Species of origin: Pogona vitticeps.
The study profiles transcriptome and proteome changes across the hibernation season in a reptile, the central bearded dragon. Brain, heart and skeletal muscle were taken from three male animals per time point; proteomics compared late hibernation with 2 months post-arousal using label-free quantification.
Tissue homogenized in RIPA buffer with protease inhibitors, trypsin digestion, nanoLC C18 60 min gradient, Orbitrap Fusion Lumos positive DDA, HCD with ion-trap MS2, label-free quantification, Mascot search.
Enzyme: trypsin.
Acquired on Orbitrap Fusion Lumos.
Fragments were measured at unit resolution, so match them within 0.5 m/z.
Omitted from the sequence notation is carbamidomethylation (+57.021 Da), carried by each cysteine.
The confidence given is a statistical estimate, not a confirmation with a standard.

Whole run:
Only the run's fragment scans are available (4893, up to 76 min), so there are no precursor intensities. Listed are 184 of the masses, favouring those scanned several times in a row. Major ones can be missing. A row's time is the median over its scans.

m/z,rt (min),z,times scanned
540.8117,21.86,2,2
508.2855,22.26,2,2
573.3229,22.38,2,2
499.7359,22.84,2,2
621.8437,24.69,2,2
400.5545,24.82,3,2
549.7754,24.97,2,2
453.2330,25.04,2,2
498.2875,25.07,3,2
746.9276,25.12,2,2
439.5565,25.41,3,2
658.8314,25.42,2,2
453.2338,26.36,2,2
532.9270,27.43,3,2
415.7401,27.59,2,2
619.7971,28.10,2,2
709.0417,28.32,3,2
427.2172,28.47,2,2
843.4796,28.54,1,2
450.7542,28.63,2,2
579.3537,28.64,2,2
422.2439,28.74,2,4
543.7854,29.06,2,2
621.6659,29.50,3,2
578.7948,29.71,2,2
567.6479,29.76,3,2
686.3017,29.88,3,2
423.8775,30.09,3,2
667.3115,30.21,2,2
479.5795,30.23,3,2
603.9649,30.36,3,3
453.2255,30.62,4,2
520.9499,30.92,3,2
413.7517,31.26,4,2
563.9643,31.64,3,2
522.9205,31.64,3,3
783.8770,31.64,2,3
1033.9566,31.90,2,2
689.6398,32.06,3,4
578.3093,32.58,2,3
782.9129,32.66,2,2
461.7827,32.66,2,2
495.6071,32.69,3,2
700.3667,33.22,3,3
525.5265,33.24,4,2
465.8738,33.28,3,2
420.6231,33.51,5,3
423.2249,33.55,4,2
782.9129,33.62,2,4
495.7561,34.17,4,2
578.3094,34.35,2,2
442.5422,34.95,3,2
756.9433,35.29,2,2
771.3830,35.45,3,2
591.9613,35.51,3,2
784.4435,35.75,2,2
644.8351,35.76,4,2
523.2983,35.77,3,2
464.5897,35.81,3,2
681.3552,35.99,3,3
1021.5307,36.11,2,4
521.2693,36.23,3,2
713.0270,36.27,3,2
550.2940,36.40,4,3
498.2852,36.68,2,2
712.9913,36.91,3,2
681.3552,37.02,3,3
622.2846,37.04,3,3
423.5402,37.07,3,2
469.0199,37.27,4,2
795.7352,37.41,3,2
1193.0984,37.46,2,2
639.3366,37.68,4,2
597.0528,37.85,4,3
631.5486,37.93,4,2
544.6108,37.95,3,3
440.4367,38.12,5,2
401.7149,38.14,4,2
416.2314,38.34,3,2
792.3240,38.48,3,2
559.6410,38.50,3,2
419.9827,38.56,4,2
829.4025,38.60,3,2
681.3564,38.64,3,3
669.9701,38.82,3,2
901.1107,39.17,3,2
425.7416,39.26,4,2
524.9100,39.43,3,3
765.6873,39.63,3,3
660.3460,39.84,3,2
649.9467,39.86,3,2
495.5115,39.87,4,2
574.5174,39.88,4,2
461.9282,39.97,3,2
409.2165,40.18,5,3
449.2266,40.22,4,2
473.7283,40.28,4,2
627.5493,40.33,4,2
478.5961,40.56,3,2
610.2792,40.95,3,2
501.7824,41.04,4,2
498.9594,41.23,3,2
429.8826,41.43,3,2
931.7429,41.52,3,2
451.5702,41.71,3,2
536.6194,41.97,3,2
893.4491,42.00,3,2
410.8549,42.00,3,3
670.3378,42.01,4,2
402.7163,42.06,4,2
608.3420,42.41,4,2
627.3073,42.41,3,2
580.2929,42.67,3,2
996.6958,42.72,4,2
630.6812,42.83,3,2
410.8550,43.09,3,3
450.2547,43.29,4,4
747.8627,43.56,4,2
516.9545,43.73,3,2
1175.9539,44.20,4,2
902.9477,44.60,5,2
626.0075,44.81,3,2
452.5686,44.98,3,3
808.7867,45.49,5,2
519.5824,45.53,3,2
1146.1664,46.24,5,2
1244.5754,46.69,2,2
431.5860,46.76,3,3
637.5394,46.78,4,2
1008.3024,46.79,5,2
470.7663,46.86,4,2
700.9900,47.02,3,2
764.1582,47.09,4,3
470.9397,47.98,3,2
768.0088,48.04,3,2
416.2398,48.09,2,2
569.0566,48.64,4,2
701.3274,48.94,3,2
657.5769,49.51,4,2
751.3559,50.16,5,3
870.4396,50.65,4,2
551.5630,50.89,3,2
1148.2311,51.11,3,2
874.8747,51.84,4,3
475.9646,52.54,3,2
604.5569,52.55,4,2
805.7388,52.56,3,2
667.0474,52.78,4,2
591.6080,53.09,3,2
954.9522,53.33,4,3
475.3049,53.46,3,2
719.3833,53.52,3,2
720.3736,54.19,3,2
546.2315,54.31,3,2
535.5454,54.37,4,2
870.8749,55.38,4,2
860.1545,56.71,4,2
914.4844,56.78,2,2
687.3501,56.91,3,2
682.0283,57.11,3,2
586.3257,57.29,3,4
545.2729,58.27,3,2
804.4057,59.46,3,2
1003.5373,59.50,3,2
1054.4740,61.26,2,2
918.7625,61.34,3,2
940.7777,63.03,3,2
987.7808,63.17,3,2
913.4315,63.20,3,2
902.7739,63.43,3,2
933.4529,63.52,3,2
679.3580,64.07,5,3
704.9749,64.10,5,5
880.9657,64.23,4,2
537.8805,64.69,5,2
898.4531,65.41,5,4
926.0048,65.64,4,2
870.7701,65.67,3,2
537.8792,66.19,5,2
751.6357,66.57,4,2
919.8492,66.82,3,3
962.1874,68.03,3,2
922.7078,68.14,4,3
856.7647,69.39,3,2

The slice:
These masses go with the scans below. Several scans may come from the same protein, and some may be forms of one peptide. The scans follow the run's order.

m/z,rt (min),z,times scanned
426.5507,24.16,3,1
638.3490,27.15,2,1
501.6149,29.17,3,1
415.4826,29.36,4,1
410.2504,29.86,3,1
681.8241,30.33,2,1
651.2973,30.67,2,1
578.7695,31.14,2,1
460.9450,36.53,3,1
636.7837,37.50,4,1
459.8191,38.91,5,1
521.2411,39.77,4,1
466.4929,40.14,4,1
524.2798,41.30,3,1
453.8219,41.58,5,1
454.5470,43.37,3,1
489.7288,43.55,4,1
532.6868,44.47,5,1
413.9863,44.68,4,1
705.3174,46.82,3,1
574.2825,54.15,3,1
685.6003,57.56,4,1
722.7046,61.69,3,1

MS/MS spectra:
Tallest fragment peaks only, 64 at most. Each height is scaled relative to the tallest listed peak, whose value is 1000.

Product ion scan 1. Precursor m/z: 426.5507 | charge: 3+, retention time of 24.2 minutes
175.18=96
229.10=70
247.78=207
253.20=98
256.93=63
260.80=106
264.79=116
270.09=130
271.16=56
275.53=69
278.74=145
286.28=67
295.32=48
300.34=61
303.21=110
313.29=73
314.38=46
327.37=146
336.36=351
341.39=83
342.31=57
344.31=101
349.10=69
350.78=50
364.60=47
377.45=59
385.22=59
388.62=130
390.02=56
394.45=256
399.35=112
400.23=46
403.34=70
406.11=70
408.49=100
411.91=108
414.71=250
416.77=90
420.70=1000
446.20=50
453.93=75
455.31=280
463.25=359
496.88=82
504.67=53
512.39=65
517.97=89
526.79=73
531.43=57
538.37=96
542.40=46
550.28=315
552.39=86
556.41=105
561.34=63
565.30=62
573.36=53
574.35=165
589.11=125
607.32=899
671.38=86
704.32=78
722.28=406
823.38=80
Putative peptide: IRGKTDGSCQR (very high, 99%)
From: Stromal cell-derived factor 2-like protein 1 (SDF2L1, A0A6J0V5G3)
Fragment assignments:
175.18=96 y1
229.10=70 n/a
247.78=207 n/a
253.20=98 b2-17
256.93=63 n/a
260.80=106 n/a
264.79=116 n/a
270.09=130 n/a
271.16=56 n/a
275.53=69 n/a
278.74=145 b5^2+
286.28=67 n/a
295.32=48 n/a
300.34=61 n/a
303.21=110 y2
313.29=73 n/a
314.38=46 n/a
327.37=146 b6-18^2+ or b3
336.36=351 b6^2+
341.39=83 n/a
342.31=57 n/a
344.31=101 n/a
349.10=69 n/a
350.78=50 n/a
364.60=47 n/a
377.45=59 n/a
385.22=59 n/a
388.62=130 n/a
390.02=56 n/a
394.45=256 n/a
399.35=112 b8-18^2+
400.23=46 n/a
403.34=70 n/a
406.11=70 n/a
408.49=100 b8^2+
411.91=108 n/a
414.71=250 n/a
416.77=90 n/a
420.70=1000 p-18^3+
446.20=50 y3-17
453.93=75 n/a
455.31=280 b4
463.25=359 y3
496.88=82 n/a
504.67=53 n/a
512.39=65 n/a
517.97=89 n/a
526.79=73 n/a
531.43=57 n/a
538.37=96 b5-18
542.40=46 n/a
550.28=315 y4
552.39=86 b10^2+
556.41=105 b5
561.34=63 n/a
565.30=62 n/a
573.36=53 n/a
574.35=165 n/a
589.11=125 n/a
607.32=899 y5
671.38=86 b6
704.32=78 y6-18
722.28=406 y6
823.38=80 y7

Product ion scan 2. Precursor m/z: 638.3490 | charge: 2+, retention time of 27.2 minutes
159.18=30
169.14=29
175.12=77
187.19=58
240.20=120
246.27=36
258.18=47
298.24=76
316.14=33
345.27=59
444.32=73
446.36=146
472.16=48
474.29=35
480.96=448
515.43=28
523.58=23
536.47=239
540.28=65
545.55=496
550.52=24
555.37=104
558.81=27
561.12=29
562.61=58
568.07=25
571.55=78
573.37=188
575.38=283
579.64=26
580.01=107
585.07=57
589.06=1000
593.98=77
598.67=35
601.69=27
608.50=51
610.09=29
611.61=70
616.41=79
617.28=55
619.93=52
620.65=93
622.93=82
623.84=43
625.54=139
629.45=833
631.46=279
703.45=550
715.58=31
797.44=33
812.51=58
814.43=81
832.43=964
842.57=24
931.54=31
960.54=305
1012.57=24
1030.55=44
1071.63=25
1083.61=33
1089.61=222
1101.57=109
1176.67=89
Putative peptide: VSEKEKETVAR (very high, 99%)
From: Syntaxin-12 isoform X1 (STX12, A0ABM5ESS6)
Fragment assignments:
159.18=30 a2
169.14=29 b2-18
175.12=77 y1
187.19=58 b2
240.20=120 n/a
246.27=36 y2
258.18=47 n/a
298.24=76 b3-18
316.14=33 b3
345.27=59 y3
444.32=73 b4
446.36=146 y4
472.16=48 n/a
474.29=35 n/a
480.96=448 y8^2+
515.43=28 n/a
523.58=23 n/a
536.47=239 y9-18^2+
540.28=65 n/a
545.55=496 y9^2+
550.52=24 n/a
555.37=104 b5-18
558.81=27 n/a
561.12=29 n/a
562.61=58 n/a
568.07=25 n/a
571.55=78 n/a
573.37=188 b5
575.38=283 y5
579.64=26 n/a
580.01=107 y10-18^2+
585.07=57 n/a
589.06=1000 y10^2+
593.98=77 n/a
598.67=35 n/a
601.69=27 n/a
608.50=51 n/a
610.09=29 n/a
611.61=70 n/a
616.41=79 n/a
617.28=55 n/a
619.93=52 n/a
620.65=93 n/a
622.93=82 n/a
623.84=43 n/a
625.54=139 n/a
629.45=833 p-18^2+
631.46=279 n/a
703.45=550 y6
715.58=31 n/a
797.44=33 n/a
812.51=58 b7-18
814.43=81 y7-18
832.43=964 y7
842.57=24 n/a
931.54=31 b8
960.54=305 y8
1012.57=24 b9-18
1030.55=44 b9
1071.63=25 y9-18
1083.61=33 b10-18
1089.61=222 y9
1101.57=109 b10
1176.67=89 y10

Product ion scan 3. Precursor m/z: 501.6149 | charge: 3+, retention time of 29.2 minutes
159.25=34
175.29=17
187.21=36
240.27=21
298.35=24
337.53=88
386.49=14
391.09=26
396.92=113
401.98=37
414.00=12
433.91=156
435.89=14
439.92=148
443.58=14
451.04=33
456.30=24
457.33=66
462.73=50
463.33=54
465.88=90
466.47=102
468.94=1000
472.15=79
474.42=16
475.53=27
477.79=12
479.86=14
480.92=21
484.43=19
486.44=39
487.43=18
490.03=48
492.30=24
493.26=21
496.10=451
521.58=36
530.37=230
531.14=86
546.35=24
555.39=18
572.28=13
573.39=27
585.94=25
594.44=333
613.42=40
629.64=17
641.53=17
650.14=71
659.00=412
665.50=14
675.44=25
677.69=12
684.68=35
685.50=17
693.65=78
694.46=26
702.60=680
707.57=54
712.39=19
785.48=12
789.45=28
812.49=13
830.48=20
Putative peptide: unknown

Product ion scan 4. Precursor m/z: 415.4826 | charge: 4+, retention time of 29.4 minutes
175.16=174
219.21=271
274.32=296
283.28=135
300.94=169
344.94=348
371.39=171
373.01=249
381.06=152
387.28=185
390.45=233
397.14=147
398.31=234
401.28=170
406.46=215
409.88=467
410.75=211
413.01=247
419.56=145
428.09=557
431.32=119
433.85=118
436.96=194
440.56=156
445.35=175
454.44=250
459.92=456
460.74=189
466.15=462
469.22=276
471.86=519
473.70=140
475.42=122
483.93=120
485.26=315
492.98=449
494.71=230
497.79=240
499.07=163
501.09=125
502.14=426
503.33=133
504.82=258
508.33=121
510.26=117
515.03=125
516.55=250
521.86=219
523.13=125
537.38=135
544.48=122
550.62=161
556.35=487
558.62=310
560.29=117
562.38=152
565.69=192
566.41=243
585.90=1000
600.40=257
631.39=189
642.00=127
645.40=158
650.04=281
Putative peptide: not identified

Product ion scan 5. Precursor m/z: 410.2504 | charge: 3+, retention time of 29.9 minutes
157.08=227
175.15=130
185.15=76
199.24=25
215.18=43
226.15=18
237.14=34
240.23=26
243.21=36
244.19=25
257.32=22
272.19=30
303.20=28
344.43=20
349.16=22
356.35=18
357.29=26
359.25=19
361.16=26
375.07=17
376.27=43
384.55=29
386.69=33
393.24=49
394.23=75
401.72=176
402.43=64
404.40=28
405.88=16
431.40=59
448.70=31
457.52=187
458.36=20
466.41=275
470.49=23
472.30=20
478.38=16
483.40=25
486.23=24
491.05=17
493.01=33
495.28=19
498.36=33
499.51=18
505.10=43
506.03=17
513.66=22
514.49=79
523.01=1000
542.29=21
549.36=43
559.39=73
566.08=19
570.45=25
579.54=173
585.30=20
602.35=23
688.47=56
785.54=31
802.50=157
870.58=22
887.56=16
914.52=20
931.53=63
Putative peptide: no confident match

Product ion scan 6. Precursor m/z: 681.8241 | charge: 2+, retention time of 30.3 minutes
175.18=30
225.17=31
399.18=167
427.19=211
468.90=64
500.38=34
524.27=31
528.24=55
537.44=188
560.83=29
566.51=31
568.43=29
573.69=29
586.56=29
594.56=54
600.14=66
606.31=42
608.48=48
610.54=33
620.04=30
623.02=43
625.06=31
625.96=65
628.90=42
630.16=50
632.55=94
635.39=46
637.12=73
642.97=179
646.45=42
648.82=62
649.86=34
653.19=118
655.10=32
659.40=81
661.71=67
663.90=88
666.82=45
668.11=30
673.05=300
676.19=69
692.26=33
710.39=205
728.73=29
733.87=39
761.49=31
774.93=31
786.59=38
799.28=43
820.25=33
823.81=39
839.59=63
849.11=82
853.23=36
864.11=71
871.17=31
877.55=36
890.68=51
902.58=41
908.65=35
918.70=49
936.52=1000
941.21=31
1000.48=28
Putative peptide: SSDHPEPLHTSR (very high, 99%)
From: Receptor-type tyrosine-protein phosphatase N2 (PTPRN2, A0ABM5GMW9)
Fragment assignments:
175.18=30 n/a
225.17=31 n/a
399.18=167 a4
427.19=211 b4
468.90=64 n/a
500.38=34 y4
524.27=31 b5
528.24=55 n/a
537.44=188 y9^2+
560.83=29 n/a
566.51=31 n/a
568.43=29 n/a
573.69=29 n/a
586.56=29 n/a
594.56=54 n/a
600.14=66 n/a
606.31=42 n/a
608.48=48 n/a
610.54=33 n/a
620.04=30 n/a
623.02=43 n/a
625.06=31 n/a
625.96=65 n/a
628.90=42 n/a
630.16=50 n/a
632.55=94 n/a
635.39=46 n/a
637.12=73 n/a
642.97=179 n/a
646.45=42 n/a
648.82=62 n/a
649.86=34 n/a
653.19=118 b6
655.10=32 n/a
659.40=81 n/a
661.71=67 n/a
663.90=88 n/a
666.82=45 n/a
668.11=30 n/a
673.05=300 p-18^2+
676.19=69 n/a
692.26=33 n/a
710.39=205 y6
728.73=29 n/a
733.87=39 n/a
761.49=31 n/a
774.93=31 n/a
786.59=38 n/a
799.28=43 n/a
820.25=33 n/a
823.81=39 n/a
839.59=63 n/a
849.11=82 n/a
853.23=36 n/a
864.11=71 n/a
871.17=31 n/a
877.55=36 n/a
890.68=51 n/a
902.58=41 n/a
908.65=35 n/a
918.70=49 n/a
936.52=1000 y8
941.21=31 n/a
1000.48=28 b9

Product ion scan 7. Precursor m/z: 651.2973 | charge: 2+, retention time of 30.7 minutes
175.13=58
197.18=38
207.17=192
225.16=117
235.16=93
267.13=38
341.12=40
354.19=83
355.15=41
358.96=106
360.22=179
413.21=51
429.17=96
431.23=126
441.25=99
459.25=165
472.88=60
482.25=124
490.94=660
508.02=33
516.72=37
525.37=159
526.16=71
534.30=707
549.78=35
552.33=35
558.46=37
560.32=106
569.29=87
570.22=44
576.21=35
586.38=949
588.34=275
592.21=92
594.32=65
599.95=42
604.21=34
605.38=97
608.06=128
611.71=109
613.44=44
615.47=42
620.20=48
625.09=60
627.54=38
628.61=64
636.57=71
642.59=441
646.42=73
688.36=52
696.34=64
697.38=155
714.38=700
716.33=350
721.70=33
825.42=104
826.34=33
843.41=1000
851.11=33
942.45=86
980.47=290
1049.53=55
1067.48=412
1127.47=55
Putative peptide: SFSHEQPEGQR (very high, 99%)
From: Reticulon (RTN1, A0ABM5FBZ4)
Fragment assignments:
175.13=58 y1
197.18=38 n/a
207.17=192 a2
225.16=117 n/a
235.16=93 b2
267.13=38 n/a
341.12=40 n/a
354.19=83 n/a
355.15=41 n/a
358.96=106 b6^2+
360.22=179 y3
413.21=51 n/a
429.17=96 n/a
431.23=126 a4
441.25=99 b4-18
459.25=165 b4
472.88=60 n/a
482.25=124 n/a
490.94=660 y8^2+
508.02=33 n/a
516.72=37 n/a
525.37=159 y9-18^2+
526.16=71 n/a
534.30=707 y9^2+
549.78=35 n/a
552.33=35 n/a
558.46=37 n/a
560.32=106 n/a
569.29=87 y5-17
570.22=44 n/a
576.21=35 n/a
586.38=949 y5
588.34=275 b5
592.21=92 n/a
594.32=65 n/a
599.95=42 n/a
604.21=34 n/a
605.38=97 n/a
608.06=128 y10^2+
611.71=109 n/a
613.44=44 n/a
615.47=42 n/a
620.20=48 n/a
625.09=60 n/a
627.54=38 n/a
628.61=64 n/a
636.57=71 n/a
642.59=441 p-18^2+
646.42=73 n/a
688.36=52 a6
696.34=64 y6-18
697.38=155 y6-17
714.38=700 y6
716.33=350 b6
721.70=33 n/a
825.42=104 y7-18
826.34=33 n/a
843.41=1000 y7
851.11=33 n/a
942.45=86 b8
980.47=290 y8
1049.53=55 y9-18
1067.48=412 y9
1127.47=55 b10

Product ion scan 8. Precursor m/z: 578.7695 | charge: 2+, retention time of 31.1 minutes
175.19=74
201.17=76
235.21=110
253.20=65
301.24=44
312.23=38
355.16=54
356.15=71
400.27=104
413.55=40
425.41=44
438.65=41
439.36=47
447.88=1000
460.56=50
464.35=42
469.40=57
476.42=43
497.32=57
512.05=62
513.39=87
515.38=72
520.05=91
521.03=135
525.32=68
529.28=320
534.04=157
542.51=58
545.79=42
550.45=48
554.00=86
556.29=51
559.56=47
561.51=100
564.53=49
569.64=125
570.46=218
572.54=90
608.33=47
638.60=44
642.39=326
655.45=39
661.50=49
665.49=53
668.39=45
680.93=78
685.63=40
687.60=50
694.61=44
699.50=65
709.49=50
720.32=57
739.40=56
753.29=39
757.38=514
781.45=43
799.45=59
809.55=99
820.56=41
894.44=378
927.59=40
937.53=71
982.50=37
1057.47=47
Putative peptide: VYHDGCLHR (very high, 99%)
From: PHD finger protein 24 isoform X2 (PHF24, A0ABM5FUR7)
Fragment assignments:
175.19=74 y1
201.17=76 n/a
235.21=110 a2
253.20=65 n/a
301.24=44 n/a
312.23=38 y2
355.16=54 n/a
356.15=71 n/a
400.27=104 b3
413.55=40 n/a
425.41=44 y3
438.65=41 n/a
439.36=47 n/a
447.88=1000 y7^2+
460.56=50 n/a
464.35=42 n/a
469.40=57 n/a
476.42=43 n/a
497.32=57 b4-18
512.05=62 n/a
513.39=87 n/a
515.38=72 b4
520.05=91 n/a
521.03=135 n/a
525.32=68 n/a
529.28=320 y8^2+
534.04=157 n/a
542.51=58 n/a
545.79=42 n/a
550.45=48 n/a
554.00=86 n/a
556.29=51 n/a
559.56=47 n/a
561.51=100 n/a
564.53=49 n/a
569.64=125 p-18^2+
570.46=218 n/a
572.54=90 n/a
608.33=47 n/a
638.60=44 n/a
642.39=326 y5
655.45=39 n/a
661.50=49 n/a
665.49=53 n/a
668.39=45 n/a
680.93=78 n/a
685.63=40 n/a
687.60=50 n/a
694.61=44 n/a
699.50=65 n/a
709.49=50 n/a
720.32=57 n/a
739.40=56 y6-18
753.29=39 n/a
757.38=514 y6
781.45=43 n/a
799.45=59 n/a
809.55=99 n/a
820.56=41 n/a
894.44=378 y7
927.59=40 n/a
937.53=71 n/a
982.50=37 b8
1057.47=47 y8

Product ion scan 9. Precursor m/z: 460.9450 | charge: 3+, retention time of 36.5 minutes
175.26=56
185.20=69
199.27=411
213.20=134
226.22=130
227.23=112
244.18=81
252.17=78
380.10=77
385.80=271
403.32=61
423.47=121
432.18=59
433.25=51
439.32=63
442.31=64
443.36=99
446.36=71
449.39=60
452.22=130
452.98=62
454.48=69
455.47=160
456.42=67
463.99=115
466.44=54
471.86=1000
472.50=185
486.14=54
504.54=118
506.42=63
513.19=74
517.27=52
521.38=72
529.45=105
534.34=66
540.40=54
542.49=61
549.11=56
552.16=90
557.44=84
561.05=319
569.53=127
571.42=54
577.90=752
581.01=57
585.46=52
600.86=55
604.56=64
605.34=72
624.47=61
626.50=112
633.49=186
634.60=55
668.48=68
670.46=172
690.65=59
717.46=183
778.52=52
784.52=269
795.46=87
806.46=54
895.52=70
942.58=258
Putative peptide: LIPDPKNVTKQK (very high, 99%)
From: Protein kinase C (PRKCG, A0A6J0TJ28)
Fragment assignments:
175.26=56 n/a
185.20=69 n/a
199.27=411 a2
213.20=134 n/a
226.22=130 n/a
227.23=112 n/a
244.18=81 n/a
252.17=78 n/a
380.10=77 n/a
385.80=271 y10^3+
403.32=61 y3
423.47=121 y7^2+ or y11^3+
432.18=59 n/a
433.25=51 n/a
439.32=63 n/a
442.31=64 n/a
443.36=99 n/a
446.36=71 n/a
449.39=60 n/a
452.22=130 n/a
452.98=62 n/a
454.48=69 n/a
455.47=160 n/a
456.42=67 n/a
463.99=115 n/a
466.44=54 n/a
471.86=1000 y8^2+
472.50=185 n/a
486.14=54 n/a
504.54=118 y4
506.42=63 n/a
513.19=74 n/a
517.27=52 n/a
521.38=72 n/a
529.45=105 y9^2+
534.34=66 n/a
540.40=54 n/a
542.49=61 n/a
549.11=56 n/a
552.16=90 n/a
557.44=84 n/a
561.05=319 n/a
569.53=127 n/a
571.42=54 n/a
577.90=752 y10^2+
581.01=57 n/a
585.46=52 y5-18
600.86=55 n/a
604.56=64 n/a
605.34=72 n/a
624.47=61 n/a
626.50=112 n/a
633.49=186 n/a
634.60=55 n/a
668.48=68 n/a
670.46=172 n/a
690.65=59 n/a
717.46=183 y6
778.52=52 b7
784.52=269 n/a
795.46=87 n/a
806.46=54 n/a
895.52=70 n/a
942.58=258 y8

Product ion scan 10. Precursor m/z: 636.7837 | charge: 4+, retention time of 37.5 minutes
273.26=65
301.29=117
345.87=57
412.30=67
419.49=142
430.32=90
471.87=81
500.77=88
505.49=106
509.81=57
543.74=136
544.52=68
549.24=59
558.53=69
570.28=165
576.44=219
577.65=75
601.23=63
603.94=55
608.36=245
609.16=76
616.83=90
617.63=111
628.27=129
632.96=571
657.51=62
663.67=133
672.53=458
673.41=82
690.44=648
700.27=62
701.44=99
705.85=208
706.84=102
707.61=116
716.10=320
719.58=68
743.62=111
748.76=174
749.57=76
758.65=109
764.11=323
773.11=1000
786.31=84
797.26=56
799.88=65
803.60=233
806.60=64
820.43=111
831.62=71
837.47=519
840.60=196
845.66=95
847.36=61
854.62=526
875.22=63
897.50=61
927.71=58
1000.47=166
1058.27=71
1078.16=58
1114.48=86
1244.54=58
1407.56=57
Putative peptide: HYEPSRNSDEQSNYFNADRSK (very high, 99%)
From: LIM domain only protein 7 isoform X1 (LMO7, A0A6J0SS07)
Fragment assignments:
273.26=65 a2
301.29=117 b2
345.87=57 y6^2+
412.30=67 b3-18
419.49=142 y7^2+
430.32=90 b3
471.87=81 n/a
500.77=88 y8^2+
505.49=106 y4
509.81=57 n/a
543.74=136 b9^2+
544.52=68 n/a
549.24=59 n/a
558.53=69 n/a
570.28=165 b14^3+
576.44=219 y5
577.65=75 n/a
601.23=63 y10^2+
603.94=55 n/a
608.36=245 b10^2+
609.16=76 n/a
616.83=90 n/a
617.63=111 n/a
628.27=129 n/a
632.96=571 n/a
657.51=62 n/a
663.67=133 n/a
672.53=458 b11^2+
673.41=82 n/a
690.44=648 y6
700.27=62 n/a
701.44=99 n/a
705.85=208 y18^3+
706.84=102 n/a
707.61=116 n/a
716.10=320 b12^2+
719.58=68 n/a
743.62=111 n/a
748.76=174 y19^3+
749.57=76 n/a
758.65=109 n/a
764.11=323 b13-18^2+
773.11=1000 b13^2+
786.31=84 n/a
797.26=56 n/a
799.88=65 n/a
803.60=233 n/a
806.60=64 n/a
820.43=111 y7-17
831.62=71 n/a
837.47=519 y7
840.60=196 n/a
845.66=95 b14-18^2+
847.36=61 n/a
854.62=526 b14^2+
875.22=63 n/a
897.50=61 n/a
927.71=58 n/a
1000.47=166 y8
1058.27=71 y18^2+
1078.16=58 b18^2+
1114.48=86 y9
1244.54=58 n/a
1407.56=57 n/a

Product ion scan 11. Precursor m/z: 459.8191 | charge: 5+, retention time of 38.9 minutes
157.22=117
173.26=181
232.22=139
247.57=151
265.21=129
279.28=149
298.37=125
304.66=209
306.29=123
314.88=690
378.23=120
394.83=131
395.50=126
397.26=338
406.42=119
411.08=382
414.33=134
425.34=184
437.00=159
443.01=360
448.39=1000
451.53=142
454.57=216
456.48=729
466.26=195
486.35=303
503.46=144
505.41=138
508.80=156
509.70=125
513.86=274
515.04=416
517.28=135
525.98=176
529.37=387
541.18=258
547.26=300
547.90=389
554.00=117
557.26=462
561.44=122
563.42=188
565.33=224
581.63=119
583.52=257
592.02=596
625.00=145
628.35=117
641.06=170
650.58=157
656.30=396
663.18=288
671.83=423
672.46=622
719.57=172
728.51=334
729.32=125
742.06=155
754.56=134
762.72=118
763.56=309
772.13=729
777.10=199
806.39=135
Putative peptide: CVHCVPSLCGVDHTERRGR (very high, 99%)
From: Protein kinase C (PRKCG, A0A6J0TJ28)
Fragment assignments:
157.22=117 n/a
173.26=181 n/a
232.22=139 y2
247.57=151 n/a
265.21=129 n/a
279.28=149 b4^2+
298.37=125 n/a
304.66=209 n/a
306.29=123 n/a
314.88=690 n/a
378.23=120 n/a
394.83=131 n/a
395.50=126 n/a
397.26=338 b3
406.42=119 n/a
411.08=382 n/a
414.33=134 n/a
425.34=184 n/a
437.00=159 n/a
443.01=360 n/a
448.39=1000 y11^3+
451.53=142 n/a
454.57=216 n/a
456.48=729 n/a
466.26=195 n/a
486.35=303 y12^3+
503.46=144 n/a
505.41=138 n/a
508.80=156 n/a
509.70=125 n/a
513.86=274 n/a
515.04=416 y13^3+
517.28=135 n/a
525.98=176 n/a
529.37=387 n/a
541.18=258 n/a
547.26=300 n/a
547.90=389 n/a
554.00=117 n/a
557.26=462 b4 or b9^2+
561.44=122 n/a
563.42=188 y9^2+
565.33=224 n/a
581.63=119 n/a
583.52=257 n/a
592.02=596 y10^2+
625.00=145 n/a
628.35=117 n/a
641.06=170 n/a
650.58=157 n/a
656.30=396 b5
663.18=288 n/a
671.83=423 y11^2+
672.46=622 n/a
719.57=172 n/a
728.51=334 y12^2+
729.32=125 n/a
742.06=155 n/a
754.56=134 n/a
762.72=118 n/a
763.56=309 n/a
772.13=729 y13^2+
777.10=199 n/a
806.39=135 n/a

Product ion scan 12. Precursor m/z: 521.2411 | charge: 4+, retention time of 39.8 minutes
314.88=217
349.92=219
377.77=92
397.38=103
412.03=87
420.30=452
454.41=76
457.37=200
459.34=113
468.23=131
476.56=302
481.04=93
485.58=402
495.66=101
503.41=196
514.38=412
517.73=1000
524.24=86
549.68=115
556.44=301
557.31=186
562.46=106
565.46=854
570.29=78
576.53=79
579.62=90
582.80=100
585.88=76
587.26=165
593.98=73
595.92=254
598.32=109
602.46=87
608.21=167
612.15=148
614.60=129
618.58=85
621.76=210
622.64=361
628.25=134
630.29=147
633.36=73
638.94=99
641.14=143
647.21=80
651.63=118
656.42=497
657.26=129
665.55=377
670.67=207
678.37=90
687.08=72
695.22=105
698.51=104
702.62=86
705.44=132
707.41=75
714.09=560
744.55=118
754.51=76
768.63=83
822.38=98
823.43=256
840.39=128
Compared with scan 11, the neutral mass is about 213.12 Da lighter. Shifted by that mass, divided by the ion's charge: scan 11's y10^2+ to 485.58 (y8^2+ here), y11^2+ to 565.46 (y9^2+ here), y12^2+ to 621.76 (y10^2+ here), y13^2+ to 665.55 (y11^2+ here).
Putative peptide: CVHCVPSLCGVDHTERR (very high, 99%)
From: Protein kinase C (PRKCG, A0A6J0TJ28)
Fragment assignments:
314.88=217 n/a
349.92=219 n/a
377.77=92 n/a
397.38=103 n/a
412.03=87 n/a
420.30=452 n/a
454.41=76 n/a
457.37=200 n/a
459.34=113 n/a
468.23=131 n/a
476.56=302 n/a
481.04=93 n/a
485.58=402 y8^2+
495.66=101 n/a
503.41=196 n/a
514.38=412 n/a
517.73=1000 n/a
524.24=86 n/a
549.68=115 n/a
556.44=301 n/a
557.31=186 n/a
562.46=106 n/a
565.46=854 y9^2+
570.29=78 n/a
576.53=79 n/a
579.62=90 n/a
582.80=100 n/a
585.88=76 b10^2+
587.26=165 n/a
593.98=73 n/a
595.92=254 n/a
598.32=109 n/a
602.46=87 n/a
608.21=167 n/a
612.15=148 n/a
614.60=129 n/a
618.58=85 n/a
621.76=210 y10^2+
622.64=361 n/a
628.25=134 n/a
630.29=147 n/a
633.36=73 n/a
638.94=99 n/a
641.14=143 n/a
647.21=80 n/a
651.63=118 n/a
656.42=497 b5 or y11-18^2+
657.26=129 n/a
665.55=377 y11^2+
670.67=207 n/a
678.37=90 n/a
687.08=72 n/a
695.22=105 n/a
698.51=104 y5
702.62=86 n/a
705.44=132 n/a
707.41=75 n/a
714.09=560 y12^2+
744.55=118 n/a
754.51=76 y13-18^2+
768.63=83 n/a
822.38=98 b7-18
823.43=256 n/a
840.39=128 b7

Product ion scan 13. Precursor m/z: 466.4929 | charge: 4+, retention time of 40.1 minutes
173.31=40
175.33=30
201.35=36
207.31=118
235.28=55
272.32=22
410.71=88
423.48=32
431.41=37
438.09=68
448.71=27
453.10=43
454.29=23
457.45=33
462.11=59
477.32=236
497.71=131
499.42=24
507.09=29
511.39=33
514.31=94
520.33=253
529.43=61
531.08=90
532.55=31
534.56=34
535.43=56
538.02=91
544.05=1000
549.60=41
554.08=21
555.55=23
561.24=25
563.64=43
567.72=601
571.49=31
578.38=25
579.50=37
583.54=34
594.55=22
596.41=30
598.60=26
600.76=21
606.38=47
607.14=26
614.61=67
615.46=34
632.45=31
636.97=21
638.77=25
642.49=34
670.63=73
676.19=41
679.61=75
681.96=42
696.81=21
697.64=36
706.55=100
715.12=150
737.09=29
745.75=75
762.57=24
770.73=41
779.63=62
Putative peptide: YAAEAEAAPLRRPYER (very high, 98%)
From: RRM domain-containing protein (LOC110089968, A0A6J0V9X4)
Fragment assignments:
173.31=40 n/a
175.33=30 n/a
201.35=36 n/a
207.31=118 a2
235.28=55 n/a
272.32=22 n/a
410.71=88 y10^3+
423.48=32 n/a
431.41=37 n/a
438.09=68 n/a
448.71=27 n/a
453.10=43 n/a
454.29=23 n/a
457.45=33 n/a
462.11=59 n/a
477.32=236 y12^3+
497.71=131 n/a
499.42=24 n/a
507.09=29 n/a
511.39=33 n/a
514.31=94 n/a
520.33=253 y13^3+
529.43=61 n/a
531.08=90 n/a
532.55=31 n/a
534.56=34 n/a
535.43=56 n/a
538.02=91 n/a
544.05=1000 y8^2+
549.60=41 n/a
554.08=21 n/a
555.55=23 n/a
561.24=25 n/a
563.64=43 n/a
567.72=601 y15^3+
571.49=31 n/a
578.38=25 n/a
579.50=37 n/a
583.54=34 n/a
594.55=22 n/a
596.41=30 n/a
598.60=26 n/a
600.76=21 n/a
606.38=47 n/a
607.14=26 n/a
614.61=67 n/a
615.46=34 n/a
632.45=31 n/a
636.97=21 n/a
638.77=25 n/a
642.49=34 n/a
670.63=73 n/a
676.19=41 n/a
679.61=75 n/a
681.96=42 n/a
696.81=21 n/a
697.64=36 n/a
706.55=100 n/a
715.12=150 y12^2+
737.09=29 n/a
745.75=75 n/a
762.57=24 n/a
770.73=41 n/a
779.63=62 n/a

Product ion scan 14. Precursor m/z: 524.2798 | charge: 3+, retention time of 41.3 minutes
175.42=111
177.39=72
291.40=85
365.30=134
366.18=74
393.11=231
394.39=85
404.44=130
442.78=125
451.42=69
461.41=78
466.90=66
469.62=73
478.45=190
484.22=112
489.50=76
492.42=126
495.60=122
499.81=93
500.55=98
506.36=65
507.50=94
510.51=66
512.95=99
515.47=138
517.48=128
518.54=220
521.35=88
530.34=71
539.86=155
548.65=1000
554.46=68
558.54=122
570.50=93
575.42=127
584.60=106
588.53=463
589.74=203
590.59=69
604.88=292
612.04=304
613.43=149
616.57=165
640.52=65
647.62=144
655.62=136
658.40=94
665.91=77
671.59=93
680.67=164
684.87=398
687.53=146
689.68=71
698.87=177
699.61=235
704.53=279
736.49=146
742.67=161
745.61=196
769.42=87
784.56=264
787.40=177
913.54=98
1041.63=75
Putative peptide: SSSMHKEPVALLGSK (very high, 99%)
From: LIM domain only protein 7 isoform X1 (LMO7, A0A6J0SS07)
Fragment assignments:
175.42=111 n/a
177.39=72 n/a
291.40=85 n/a
365.30=134 n/a
366.18=74 n/a
393.11=231 b4 or y8^2+
394.39=85 b7^2+
404.44=130 y4
442.78=125 b8^2+
451.42=69 n/a
461.41=78 n/a
466.90=66 n/a
469.62=73 n/a
478.45=190 n/a
484.22=112 n/a
489.50=76 n/a
492.42=126 b9^2+
495.60=122 y14^3+
499.81=93 n/a
500.55=98 n/a
506.36=65 n/a
507.50=94 n/a
510.51=66 n/a
512.95=99 n/a
515.47=138 n/a
517.48=128 y5
518.54=220 p-18^3+
521.35=88 y10^2+
530.34=71 b5
539.86=155 n/a
548.65=1000 n/a
554.46=68 n/a
558.54=122 n/a
570.50=93 n/a
575.42=127 b11-18^2+
584.60=106 b11^2+
588.53=463 y6
589.74=203 n/a
590.59=69 n/a
604.88=292 n/a
612.04=304 n/a
613.43=149 n/a
616.57=165 n/a
640.52=65 n/a
647.62=144 n/a
655.62=136 y12^2+
658.40=94 b6
665.91=77 n/a
671.59=93 n/a
680.67=164 n/a
684.87=398 n/a
687.53=146 y7
689.68=71 n/a
698.87=177 y13^2+
699.61=235 n/a
704.53=279 n/a
736.49=146 n/a
742.67=161 y14^2+
745.61=196 n/a
769.42=87 b7-18
784.56=264 y8
787.40=177 b7
913.54=98 y9
1041.63=75 y10

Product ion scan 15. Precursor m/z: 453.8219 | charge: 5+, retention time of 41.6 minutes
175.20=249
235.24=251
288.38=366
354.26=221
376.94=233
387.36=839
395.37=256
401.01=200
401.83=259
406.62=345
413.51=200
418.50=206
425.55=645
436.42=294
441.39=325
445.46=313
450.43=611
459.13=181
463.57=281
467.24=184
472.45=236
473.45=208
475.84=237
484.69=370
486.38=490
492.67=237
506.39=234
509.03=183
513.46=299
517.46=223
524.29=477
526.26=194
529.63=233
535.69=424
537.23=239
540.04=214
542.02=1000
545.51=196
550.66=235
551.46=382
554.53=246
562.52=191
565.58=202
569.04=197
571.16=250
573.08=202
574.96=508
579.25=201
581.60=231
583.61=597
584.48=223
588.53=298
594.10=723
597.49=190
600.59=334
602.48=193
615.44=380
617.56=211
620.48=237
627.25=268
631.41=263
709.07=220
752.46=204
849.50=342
Putative peptide: HTDLGHECESIHPHEVVLR (very high, 99%)
From: Neuroligin-1 isoform X1 (NLGN1, A0ABM5G3T3)
Fragment assignments:
175.20=249 y1
235.24=251 n/a
288.38=366 y2
354.26=221 b3
376.94=233 y6^2+
387.36=839 y3
395.37=256 n/a
401.01=200 n/a
401.83=259 n/a
406.62=345 n/a
413.51=200 n/a
418.50=206 n/a
425.55=645 n/a
436.42=294 n/a
441.39=325 n/a
445.46=313 n/a
450.43=611 p-18^5+
459.13=181 n/a
463.57=281 n/a
467.24=184 b4
472.45=236 n/a
473.45=208 n/a
475.84=237 b8^2+
484.69=370 n/a
486.38=490 y4
492.67=237 n/a
506.39=234 n/a
509.03=183 n/a
513.46=299 n/a
517.46=223 n/a
524.29=477 b5
526.26=194 n/a
529.63=233 n/a
535.69=424 y13^3+
537.23=239 n/a
540.04=214 n/a
542.02=1000 n/a
545.51=196 n/a
550.66=235 y9^2+
551.46=382 n/a
554.53=246 n/a
562.52=191 n/a
565.58=202 n/a
569.04=197 n/a
571.16=250 n/a
573.08=202 n/a
574.96=508 b10-18^2+
579.25=201 n/a
581.60=231 n/a
583.61=597 b10^2+
584.48=223 n/a
588.53=298 n/a
594.10=723 y10^2+
597.49=190 n/a
600.59=334 y15^3+
602.48=193 n/a
615.44=380 y5
617.56=211 n/a
620.48=237 n/a
627.25=268 n/a
631.41=263 b11-18^2+
709.07=220 b12^2+
752.46=204 y6
849.50=342 y7

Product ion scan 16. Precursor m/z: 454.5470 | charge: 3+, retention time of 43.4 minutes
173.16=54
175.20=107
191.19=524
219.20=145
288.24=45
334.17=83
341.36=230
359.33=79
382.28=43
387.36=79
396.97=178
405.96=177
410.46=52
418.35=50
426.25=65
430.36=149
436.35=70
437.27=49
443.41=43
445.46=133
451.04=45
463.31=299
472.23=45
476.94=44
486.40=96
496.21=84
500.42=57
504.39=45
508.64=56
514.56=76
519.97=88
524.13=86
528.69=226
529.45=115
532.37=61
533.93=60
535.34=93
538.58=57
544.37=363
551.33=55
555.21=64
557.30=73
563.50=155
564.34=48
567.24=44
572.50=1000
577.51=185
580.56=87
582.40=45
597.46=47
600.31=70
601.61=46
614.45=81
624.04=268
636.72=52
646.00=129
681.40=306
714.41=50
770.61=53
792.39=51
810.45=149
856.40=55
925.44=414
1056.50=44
Putative peptide: AFSMDEHNAALR (very high, 99%)
From: G-protein coupled receptor family C group 5 member B isoform X1 (GPRC5B, A0ABM5EZ47)
Fragment assignments:
173.16=54 n/a
175.20=107 y1
191.19=524 a2
219.20=145 b2
288.24=45 y2
334.17=83 n/a
341.36=230 y6^2+ or b6^2+
359.33=79 y3
382.28=43 n/a
387.36=79 n/a
396.97=178 y7-18^2+
405.96=177 y7^2+
410.46=52 n/a
418.35=50 n/a
426.25=65 n/a
430.36=149 y4
436.35=70 n/a
437.27=49 n/a
443.41=43 n/a
445.46=133 n/a
451.04=45 n/a
463.31=299 y8^2+
472.23=45 n/a
476.94=44 n/a
486.40=96 n/a
496.21=84 n/a
500.42=57 n/a
504.39=45 n/a
508.64=56 n/a
514.56=76 n/a
519.97=88 y9-18^2+
524.13=86 n/a
528.69=226 y9^2+ or b10-18^2+
529.45=115 n/a
532.37=61 n/a
533.93=60 n/a
535.34=93 n/a
538.58=57 n/a
544.37=363 y5
551.33=55 n/a
555.21=64 n/a
557.30=73 n/a
563.50=155 y10-18^2+
564.34=48 n/a
567.24=44 n/a
572.50=1000 y10^2+
577.51=185 n/a
580.56=87 n/a
582.40=45 n/a
597.46=47 n/a
600.31=70 n/a
601.61=46 n/a
614.45=81 n/a
624.04=268 n/a
636.72=52 n/a
646.00=129 y11^2+
681.40=306 y6
714.41=50 n/a
770.61=53 n/a
792.39=51 n/a
810.45=149 y7
856.40=55 n/a
925.44=414 y8
1056.50=44 n/a

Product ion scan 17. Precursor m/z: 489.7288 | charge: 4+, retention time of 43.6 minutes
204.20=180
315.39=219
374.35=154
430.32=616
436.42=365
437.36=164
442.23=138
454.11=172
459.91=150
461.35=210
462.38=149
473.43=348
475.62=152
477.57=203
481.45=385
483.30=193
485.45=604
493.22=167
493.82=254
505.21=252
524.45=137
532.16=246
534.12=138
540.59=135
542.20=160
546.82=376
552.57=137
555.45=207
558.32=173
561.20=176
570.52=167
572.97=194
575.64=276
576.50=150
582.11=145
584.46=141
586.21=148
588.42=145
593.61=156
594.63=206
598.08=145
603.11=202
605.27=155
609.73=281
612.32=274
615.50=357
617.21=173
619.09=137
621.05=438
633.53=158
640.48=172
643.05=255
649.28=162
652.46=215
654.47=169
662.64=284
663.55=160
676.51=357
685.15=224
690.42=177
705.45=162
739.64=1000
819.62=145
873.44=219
Putative peptide: CASCPYRGMPAFKPGEK (very high, 99%)
From: Anamorsin (CIAPIN1, A0A6J0TYQ2)
Fragment assignments:
204.20=180 a2
315.39=219 n/a
374.35=154 n/a
430.32=616 y4
436.42=365 n/a
437.36=164 n/a
442.23=138 n/a
454.11=172 n/a
459.91=150 n/a
461.35=210 n/a
462.38=149 n/a
473.43=348 n/a
475.62=152 n/a
477.57=203 n/a
481.45=385 n/a
483.30=193 n/a
485.45=604 p-18^4+
493.22=167 n/a
493.82=254 n/a
505.21=252 n/a
524.45=137 n/a
532.16=246 n/a
534.12=138 n/a
540.59=135 n/a
542.20=160 b9^2+ or b14^3+
546.82=376 y14^3+
552.57=137 n/a
555.45=207 n/a
558.32=173 y5
561.20=176 n/a
570.52=167 n/a
572.97=194 n/a
575.64=276 n/a
576.50=150 n/a
582.11=145 n/a
584.46=141 n/a
586.21=148 n/a
588.42=145 n/a
593.61=156 n/a
594.63=206 n/a
598.08=145 n/a
603.11=202 n/a
605.27=155 n/a
609.73=281 y11^2+
612.32=274 n/a
615.50=357 n/a
617.21=173 n/a
619.09=137 n/a
621.05=438 n/a
633.53=158 n/a
640.48=172 n/a
643.05=255 n/a
649.28=162 n/a
652.46=215 n/a
654.47=169 n/a
662.64=284 n/a
663.55=160 n/a
676.51=357 n/a
685.15=224 n/a
690.42=177 n/a
705.45=162 y6
739.64=1000 y13^2+
819.62=145 y14^2+
873.44=219 y8

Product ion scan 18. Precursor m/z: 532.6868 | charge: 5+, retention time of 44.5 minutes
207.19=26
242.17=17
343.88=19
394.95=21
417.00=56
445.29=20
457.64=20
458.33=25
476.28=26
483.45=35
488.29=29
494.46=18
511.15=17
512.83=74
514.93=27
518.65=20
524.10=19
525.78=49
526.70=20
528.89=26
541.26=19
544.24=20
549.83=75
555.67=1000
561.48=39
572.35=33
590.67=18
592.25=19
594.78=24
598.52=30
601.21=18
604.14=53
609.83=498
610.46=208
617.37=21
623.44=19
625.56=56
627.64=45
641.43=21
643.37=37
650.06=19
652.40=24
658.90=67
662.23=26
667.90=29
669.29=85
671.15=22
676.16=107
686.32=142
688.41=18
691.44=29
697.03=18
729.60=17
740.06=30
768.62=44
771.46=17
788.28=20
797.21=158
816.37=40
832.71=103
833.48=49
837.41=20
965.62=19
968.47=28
Putative peptide: LQDTNNFYAGGQTKRPPKLGQIGR (very high, 99%)
From: Calcium/calmodulin-dependent protein kinase II inhibitor 1 (CAMK2N1, A0A6J0SK92)
Fragment assignments:
207.19=26 n/a
242.17=17 n/a
343.88=19 n/a
394.95=21 n/a
417.00=56 n/a
445.29=20 n/a
457.64=20 n/a
458.33=25 b4
476.28=26 n/a
483.45=35 n/a
488.29=29 n/a
494.46=18 n/a
511.15=17 n/a
512.83=74 n/a
514.93=27 n/a
518.65=20 n/a
524.10=19 n/a
525.78=49 n/a
526.70=20 n/a
528.89=26 n/a
541.26=19 n/a
544.24=20 n/a
549.83=75 n/a
555.67=1000 y16^3+
561.48=39 n/a
572.35=33 b5
590.67=18 n/a
592.25=19 n/a
594.78=24 n/a
598.52=30 n/a
601.21=18 n/a
604.14=53 n/a
609.83=498 y17^3+
610.46=208 n/a
617.37=21 n/a
623.44=19 n/a
625.56=56 n/a
627.64=45 n/a
641.43=21 n/a
643.37=37 y6
650.06=19 n/a
652.40=24 n/a
658.90=67 n/a
662.23=26 n/a
667.90=29 n/a
669.29=85 b6-17
671.15=22 n/a
676.16=107 y12^2+
686.32=142 b6
688.41=18 n/a
691.44=29 n/a
697.03=18 n/a
729.60=17 n/a
740.06=30 y13^2+
768.62=44 n/a
771.46=17 n/a
788.28=20 n/a
797.21=158 y15^2+
816.37=40 b7-17
832.71=103 y16^2+
833.48=49 n/a
837.41=20 n/a
965.62=19 n/a
968.47=28 n/a

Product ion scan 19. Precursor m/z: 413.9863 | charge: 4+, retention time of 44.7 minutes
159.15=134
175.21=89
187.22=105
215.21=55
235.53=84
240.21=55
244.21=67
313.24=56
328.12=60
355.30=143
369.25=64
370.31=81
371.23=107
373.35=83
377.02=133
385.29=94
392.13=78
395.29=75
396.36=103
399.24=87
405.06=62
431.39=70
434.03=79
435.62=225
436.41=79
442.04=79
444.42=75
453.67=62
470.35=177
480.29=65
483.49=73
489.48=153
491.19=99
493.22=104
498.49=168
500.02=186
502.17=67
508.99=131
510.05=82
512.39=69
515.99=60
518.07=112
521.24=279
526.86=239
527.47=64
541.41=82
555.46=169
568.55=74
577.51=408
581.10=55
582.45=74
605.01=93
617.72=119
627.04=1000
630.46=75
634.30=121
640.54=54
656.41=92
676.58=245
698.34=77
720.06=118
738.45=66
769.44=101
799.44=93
Putative peptide: LTSVVTPRPFGVHSR (very high, 99%)
From: LIM domain only protein 7 isoform X1 (LMO7, A0A6J0SS07)
Fragment assignments:
159.15=134 n/a
175.21=89 y1
187.22=105 a2
215.21=55 b2
235.53=84 n/a
240.21=55 n/a
244.21=67 y2-18
313.24=56 n/a
328.12=60 n/a
355.30=143 n/a
369.25=64 n/a
370.31=81 n/a
371.23=107 n/a
373.35=83 n/a
377.02=133 n/a
385.29=94 n/a
392.13=78 n/a
395.29=75 n/a
396.36=103 n/a
399.24=87 y3
405.06=62 n/a
431.39=70 n/a
434.03=79 n/a
435.62=225 n/a
436.41=79 n/a
442.04=79 n/a
444.42=75 n/a
453.67=62 n/a
470.35=177 n/a
480.29=65 n/a
483.49=73 n/a
489.48=153 n/a
491.19=99 n/a
493.22=104 n/a
498.49=168 y4
500.02=186 n/a
502.17=67 n/a
508.99=131 n/a
510.05=82 n/a
512.39=69 n/a
515.99=60 n/a
518.07=112 n/a
521.24=279 n/a
526.86=239 y9^2+
527.47=64 n/a
541.41=82 n/a
555.46=169 y5
568.55=74 n/a
577.51=408 y10^2+
581.10=55 n/a
582.45=74 n/a
605.01=93 n/a
617.72=119 n/a
627.04=1000 y11^2+
630.46=75 n/a
634.30=121 n/a
640.54=54 n/a
656.41=92 n/a
676.58=245 y12^2+
698.34=77 n/a
720.06=118 y13^2+
738.45=66 n/a
769.44=101 n/a
799.44=93 y7

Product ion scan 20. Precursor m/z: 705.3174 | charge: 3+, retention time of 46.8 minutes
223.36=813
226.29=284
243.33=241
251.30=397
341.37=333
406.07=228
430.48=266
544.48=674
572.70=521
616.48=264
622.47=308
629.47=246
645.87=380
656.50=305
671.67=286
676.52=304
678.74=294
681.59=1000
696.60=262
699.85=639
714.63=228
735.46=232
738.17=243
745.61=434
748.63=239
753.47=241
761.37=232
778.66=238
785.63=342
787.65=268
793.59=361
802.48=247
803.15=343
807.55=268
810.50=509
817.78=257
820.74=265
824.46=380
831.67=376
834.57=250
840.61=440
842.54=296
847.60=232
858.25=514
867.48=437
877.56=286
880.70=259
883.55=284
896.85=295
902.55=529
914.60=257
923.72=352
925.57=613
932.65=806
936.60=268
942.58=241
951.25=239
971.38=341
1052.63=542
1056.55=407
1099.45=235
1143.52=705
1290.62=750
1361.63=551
Against scan 16, this peptide measures about 752.31 Da heavier. Recurring here: scan 16's y4, y5, y7, y7^2+, y8, y10^2+ and y11^2+. Shifted by that mass: scan 16's b2 to 971.38 (b8 here).
Putative peptide: SYMENKAFSMDEHNAALR (very high, 99%)
From: G-protein coupled receptor family C group 5 member B isoform X1 (GPRC5B, A0ABM5EZ47)
Fragment assignments:
223.36=813 a2
226.29=284 n/a
243.33=241 n/a
251.30=397 b2
341.37=333 y3-18 or y6^2+
406.07=228 y7^2+
430.48=266 y4
544.48=674 y5
572.70=521 y10^2+
616.48=264 n/a
622.47=308 n/a
629.47=246 n/a
645.87=380 y11^2+
656.50=305 n/a
671.67=286 n/a
676.52=304 y17^3+
678.74=294 n/a
681.59=1000 y6 or y12^2+
696.60=262 n/a
699.85=639 n/a
714.63=228 n/a
735.46=232 b6-18
738.17=243 n/a
745.61=434 y13^2+
748.63=239 n/a
753.47=241 b6
761.37=232 n/a
778.66=238 n/a
785.63=342 n/a
787.65=268 n/a
793.59=361 n/a
802.48=247 y14^2+
803.15=343 n/a
807.55=268 b7-17
810.50=509 y7
817.78=257 n/a
820.74=265 n/a
824.46=380 b7
831.67=376 n/a
834.57=250 n/a
840.61=440 n/a
842.54=296 n/a
847.60=232 n/a
858.25=514 n/a
867.48=437 n/a
877.56=286 n/a
880.70=259 n/a
883.55=284 n/a
896.85=295 n/a
902.55=529 n/a
914.60=257 n/a
923.72=352 n/a
925.57=613 y8
932.65=806 y16^2+
936.60=268 n/a
942.58=241 n/a
951.25=239 n/a
971.38=341 b8
1052.63=542 n/a
1056.55=407 y9
1099.45=235 n/a
1143.52=705 y10
1290.62=750 y11
1361.63=551 y12

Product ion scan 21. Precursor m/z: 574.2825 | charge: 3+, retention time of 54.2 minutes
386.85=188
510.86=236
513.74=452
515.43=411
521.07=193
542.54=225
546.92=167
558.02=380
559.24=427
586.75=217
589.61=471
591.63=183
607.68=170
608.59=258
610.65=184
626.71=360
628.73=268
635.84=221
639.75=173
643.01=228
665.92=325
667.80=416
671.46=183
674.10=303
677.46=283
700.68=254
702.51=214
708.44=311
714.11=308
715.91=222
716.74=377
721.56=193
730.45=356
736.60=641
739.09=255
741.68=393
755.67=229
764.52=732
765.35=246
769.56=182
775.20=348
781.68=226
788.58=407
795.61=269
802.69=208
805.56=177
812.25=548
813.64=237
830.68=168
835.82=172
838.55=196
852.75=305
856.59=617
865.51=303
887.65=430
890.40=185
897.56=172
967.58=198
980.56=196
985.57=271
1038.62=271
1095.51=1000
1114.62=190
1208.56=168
Putative peptide: MRETAFEDDLQLPR (very high, 99%)
From: G-protein coupled receptor family C group 5 member B isoform X1 (GPRC5B, A0ABM5EZ47)
Fragment assignments:
386.85=188 n/a
510.86=236 n/a
513.74=452 y4
515.43=411 n/a
521.07=193 n/a
542.54=225 n/a
546.92=167 n/a
558.02=380 n/a
559.24=427 n/a
586.75=217 n/a
589.61=471 b5
591.63=183 n/a
607.68=170 n/a
608.59=258 y5-18
610.65=184 n/a
626.71=360 y5
628.73=268 n/a
635.84=221 n/a
639.75=173 n/a
643.01=228 n/a
665.92=325 n/a
667.80=416 n/a
671.46=183 n/a
674.10=303 n/a
677.46=283 n/a
700.68=254 n/a
702.51=214 n/a
708.44=311 n/a
714.11=308 n/a
715.91=222 n/a
716.74=377 n/a
721.56=193 n/a
730.45=356 n/a
736.60=641 b6
739.09=255 n/a
741.68=393 y6
755.67=229 n/a
764.52=732 n/a
765.35=246 n/a
769.56=182 n/a
775.20=348 n/a
781.68=226 n/a
788.58=407 n/a
795.61=269 y13^2+
802.69=208 n/a
805.56=177 n/a
812.25=548 n/a
813.64=237 n/a
830.68=168 n/a
835.82=172 n/a
838.55=196 n/a
852.75=305 n/a
856.59=617 y7
865.51=303 b7
887.65=430 n/a
890.40=185 n/a
897.56=172 n/a
967.58=198 n/a
980.56=196 b8
985.57=271 y8
1038.62=271 n/a
1095.51=1000 b9
1114.62=190 n/a
1208.56=168 b10

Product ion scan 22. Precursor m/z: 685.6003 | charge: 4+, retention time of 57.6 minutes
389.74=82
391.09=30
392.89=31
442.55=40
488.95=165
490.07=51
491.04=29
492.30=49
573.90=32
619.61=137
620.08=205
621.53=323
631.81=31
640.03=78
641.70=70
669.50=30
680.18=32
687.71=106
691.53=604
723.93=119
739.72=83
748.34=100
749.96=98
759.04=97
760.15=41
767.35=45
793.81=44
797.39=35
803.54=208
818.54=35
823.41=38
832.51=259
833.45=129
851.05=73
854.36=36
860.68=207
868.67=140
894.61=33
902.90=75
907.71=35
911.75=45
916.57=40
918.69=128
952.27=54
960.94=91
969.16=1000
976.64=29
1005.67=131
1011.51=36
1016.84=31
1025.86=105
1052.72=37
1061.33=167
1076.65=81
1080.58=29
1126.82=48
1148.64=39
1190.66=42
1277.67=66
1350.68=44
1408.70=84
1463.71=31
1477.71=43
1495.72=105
Putative peptide: MSPASIAAKHGEEVSPAASDLAMVLTR (high, 90%)
From: Protein MTSS 2 isoform X1 (MTSS2, A0ABM5ETM4)
Fragment assignments:
389.74=82 n/a
391.09=30 n/a
392.89=31 n/a
442.55=40 n/a
488.95=165 n/a
490.07=51 n/a
491.04=29 n/a
492.30=49 n/a
573.90=32 n/a
619.61=137 y5
620.08=205 n/a
621.53=323 n/a
631.81=31 n/a
640.03=78 n/a
641.70=70 n/a
669.50=30 n/a
680.18=32 n/a
687.71=106 n/a
691.53=604 n/a
723.93=119 n/a
739.72=83 b15-18^2+
748.34=100 b15^2+
749.96=98 n/a
759.04=97 n/a
760.15=41 n/a
767.35=45 n/a
793.81=44 n/a
797.39=35 n/a
803.54=208 y7
818.54=35 n/a
823.41=38 n/a
832.51=259 b17^2+
833.45=129 n/a
851.05=73 n/a
854.36=36 n/a
860.68=207 n/a
868.67=140 n/a
894.61=33 n/a
902.90=75 n/a
907.71=35 n/a
911.75=45 b19^2+
916.57=40 n/a
918.69=128 y8
952.27=54 n/a
960.94=91 n/a
969.16=1000 b20^2+
976.64=29 b10-18
1005.67=131 y9
1011.51=36 n/a
1016.84=31 n/a
1025.86=105 b21^2+
1052.72=37 n/a
1061.33=167 b22^2+
1076.65=81 y10
1080.58=29 n/a
1126.82=48 b23^2+
1148.64=39 n/a
1190.66=42 n/a
1277.67=66 n/a
1350.68=44 n/a
1408.70=84 b14
1463.71=31 n/a
1477.71=43 n/a
1495.72=105 b15

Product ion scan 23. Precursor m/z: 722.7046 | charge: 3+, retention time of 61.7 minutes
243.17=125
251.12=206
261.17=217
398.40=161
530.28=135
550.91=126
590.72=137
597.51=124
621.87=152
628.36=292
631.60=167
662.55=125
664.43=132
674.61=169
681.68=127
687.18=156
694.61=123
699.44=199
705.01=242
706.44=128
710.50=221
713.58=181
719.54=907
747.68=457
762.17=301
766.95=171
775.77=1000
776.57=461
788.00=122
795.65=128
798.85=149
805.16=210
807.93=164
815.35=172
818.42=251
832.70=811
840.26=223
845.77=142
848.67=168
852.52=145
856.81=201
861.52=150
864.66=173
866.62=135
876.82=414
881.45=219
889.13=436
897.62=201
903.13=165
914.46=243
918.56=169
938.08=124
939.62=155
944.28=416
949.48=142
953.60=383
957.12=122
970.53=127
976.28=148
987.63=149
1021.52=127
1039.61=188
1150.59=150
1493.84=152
Putative peptide: IHVKPDMSLEGDDLILEIE (high, 90%)
From: Pyruvate carboxylase (PC, A0ABM5F3X7)
Fragment assignments:
243.17=125 y2-18
251.12=206 b2
261.17=217 y2
398.40=161 n/a
530.28=135 n/a
550.91=126 n/a
590.72=137 n/a
597.51=124 n/a
621.87=152 n/a
628.36=292 n/a
631.60=167 n/a
662.55=125 n/a
664.43=132 n/a
674.61=169 n/a
681.68=127 n/a
687.18=156 n/a
694.61=123 n/a
699.44=199 n/a
705.01=242 n/a
706.44=128 n/a
710.50=221 b13-18^2+
713.58=181 n/a
719.54=907 b13^2+
747.68=457 n/a
762.17=301 n/a
766.95=171 b14-18^2+
775.77=1000 b14^2+
776.57=461 n/a
788.00=122 n/a
795.65=128 n/a
798.85=149 n/a
805.16=210 n/a
807.93=164 n/a
815.35=172 n/a
818.42=251 n/a
832.70=811 b15^2+
840.26=223 n/a
845.77=142 n/a
848.67=168 n/a
852.52=145 n/a
856.81=201 n/a
861.52=150 n/a
864.66=173 n/a
866.62=135 n/a
876.82=414 n/a
881.45=219 n/a
889.13=436 b16^2+
897.62=201 n/a
903.13=165 n/a
914.46=243 n/a
918.56=169 n/a
938.08=124 n/a
939.62=155 n/a
944.28=416 n/a
949.48=142 n/a
953.60=383 b17^2+
957.12=122 n/a
970.53=127 n/a
976.28=148 n/a
987.63=149 n/a
1021.52=127 b9
1039.61=188 n/a
1150.59=150 b10
1493.84=152 n/a

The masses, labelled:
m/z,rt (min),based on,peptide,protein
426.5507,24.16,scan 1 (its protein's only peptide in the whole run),IRGKTDGSCQR,SDF2L1 (rests on one peptide)
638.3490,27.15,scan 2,VSEKEKETVAR,STX12
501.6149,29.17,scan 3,not assigned,-
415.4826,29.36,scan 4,not assigned,-
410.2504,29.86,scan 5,not assigned,-
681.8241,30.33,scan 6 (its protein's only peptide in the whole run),SSDHPEPLHTSR,PTPRN2 (rests on one peptide)
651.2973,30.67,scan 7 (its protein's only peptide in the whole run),SFSHEQPEGQR,RTN1 (rests on one peptide)
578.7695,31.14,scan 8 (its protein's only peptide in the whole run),VYHDGCLHR,PHF24 (rests on one peptide)
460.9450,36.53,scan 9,LIPDPKNVTKQK,PRKCG
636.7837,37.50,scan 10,HYEPSRNSDEQSNYFNADRSK,LMO7
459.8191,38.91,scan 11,CVHCVPSLCGVDHTERRGR,PRKCG
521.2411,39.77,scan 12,CVHCVPSLCGVDHTERR,PRKCG
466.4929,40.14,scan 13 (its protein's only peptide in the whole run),YAAEAEAAPLRRPYER,RRM domain-containing protein (A0A6J0V9X4) (rests on one peptide)
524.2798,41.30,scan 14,SSSMHKEPVALLGSK,LMO7
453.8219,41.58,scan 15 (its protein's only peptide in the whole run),HTDLGHECESIHPHEVVLR,NLGN1 (rests on one peptide)
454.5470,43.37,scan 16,AFSMDEHNAALR,GPRC5B
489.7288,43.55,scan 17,CASCPYRGMPAFKPGEK,CIAPIN1
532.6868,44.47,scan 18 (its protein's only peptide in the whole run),LQDTNNFYAGGQTKRPPKLGQIGR,CAMK2N1 (rests on one peptide)
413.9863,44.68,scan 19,LTSVVTPRPFGVHSR,LMO7
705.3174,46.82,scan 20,SYMENKAFSMDEHNAALR,GPRC5B
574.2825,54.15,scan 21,MRETAFEDDLQLPR,GPRC5B
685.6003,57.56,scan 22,MSPASIAAKHGEEVSPAASDLAMVLTR,MTSS2
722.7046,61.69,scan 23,IHVKPDMSLEGDDLILEIE,Pyruvate carboxylase (A0ABM5F3X7)

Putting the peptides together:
- Scans 9, 11 and 12: 3 peptides of Protein kinase C (PRKCG, A0A6J0TJ28). These scans cover residues 141-159 and 199-210 of its 706 residues.
- Scans 10, 14 and 19: 3 peptides of LIM domain only protein 7 isoform X1 (LMO7, A0A6J0SS07). These scans cover residues 919-933, 1452-1472 and 1544-1558 of its 1740 residues.
- Scans 16, 20 and 21: 3 peptides of G-protein coupled receptor family C group 5 member B isoform X1 (GPRC5B, A0ABM5EZ47). These scans cover residues 369-400 of its 449 residues.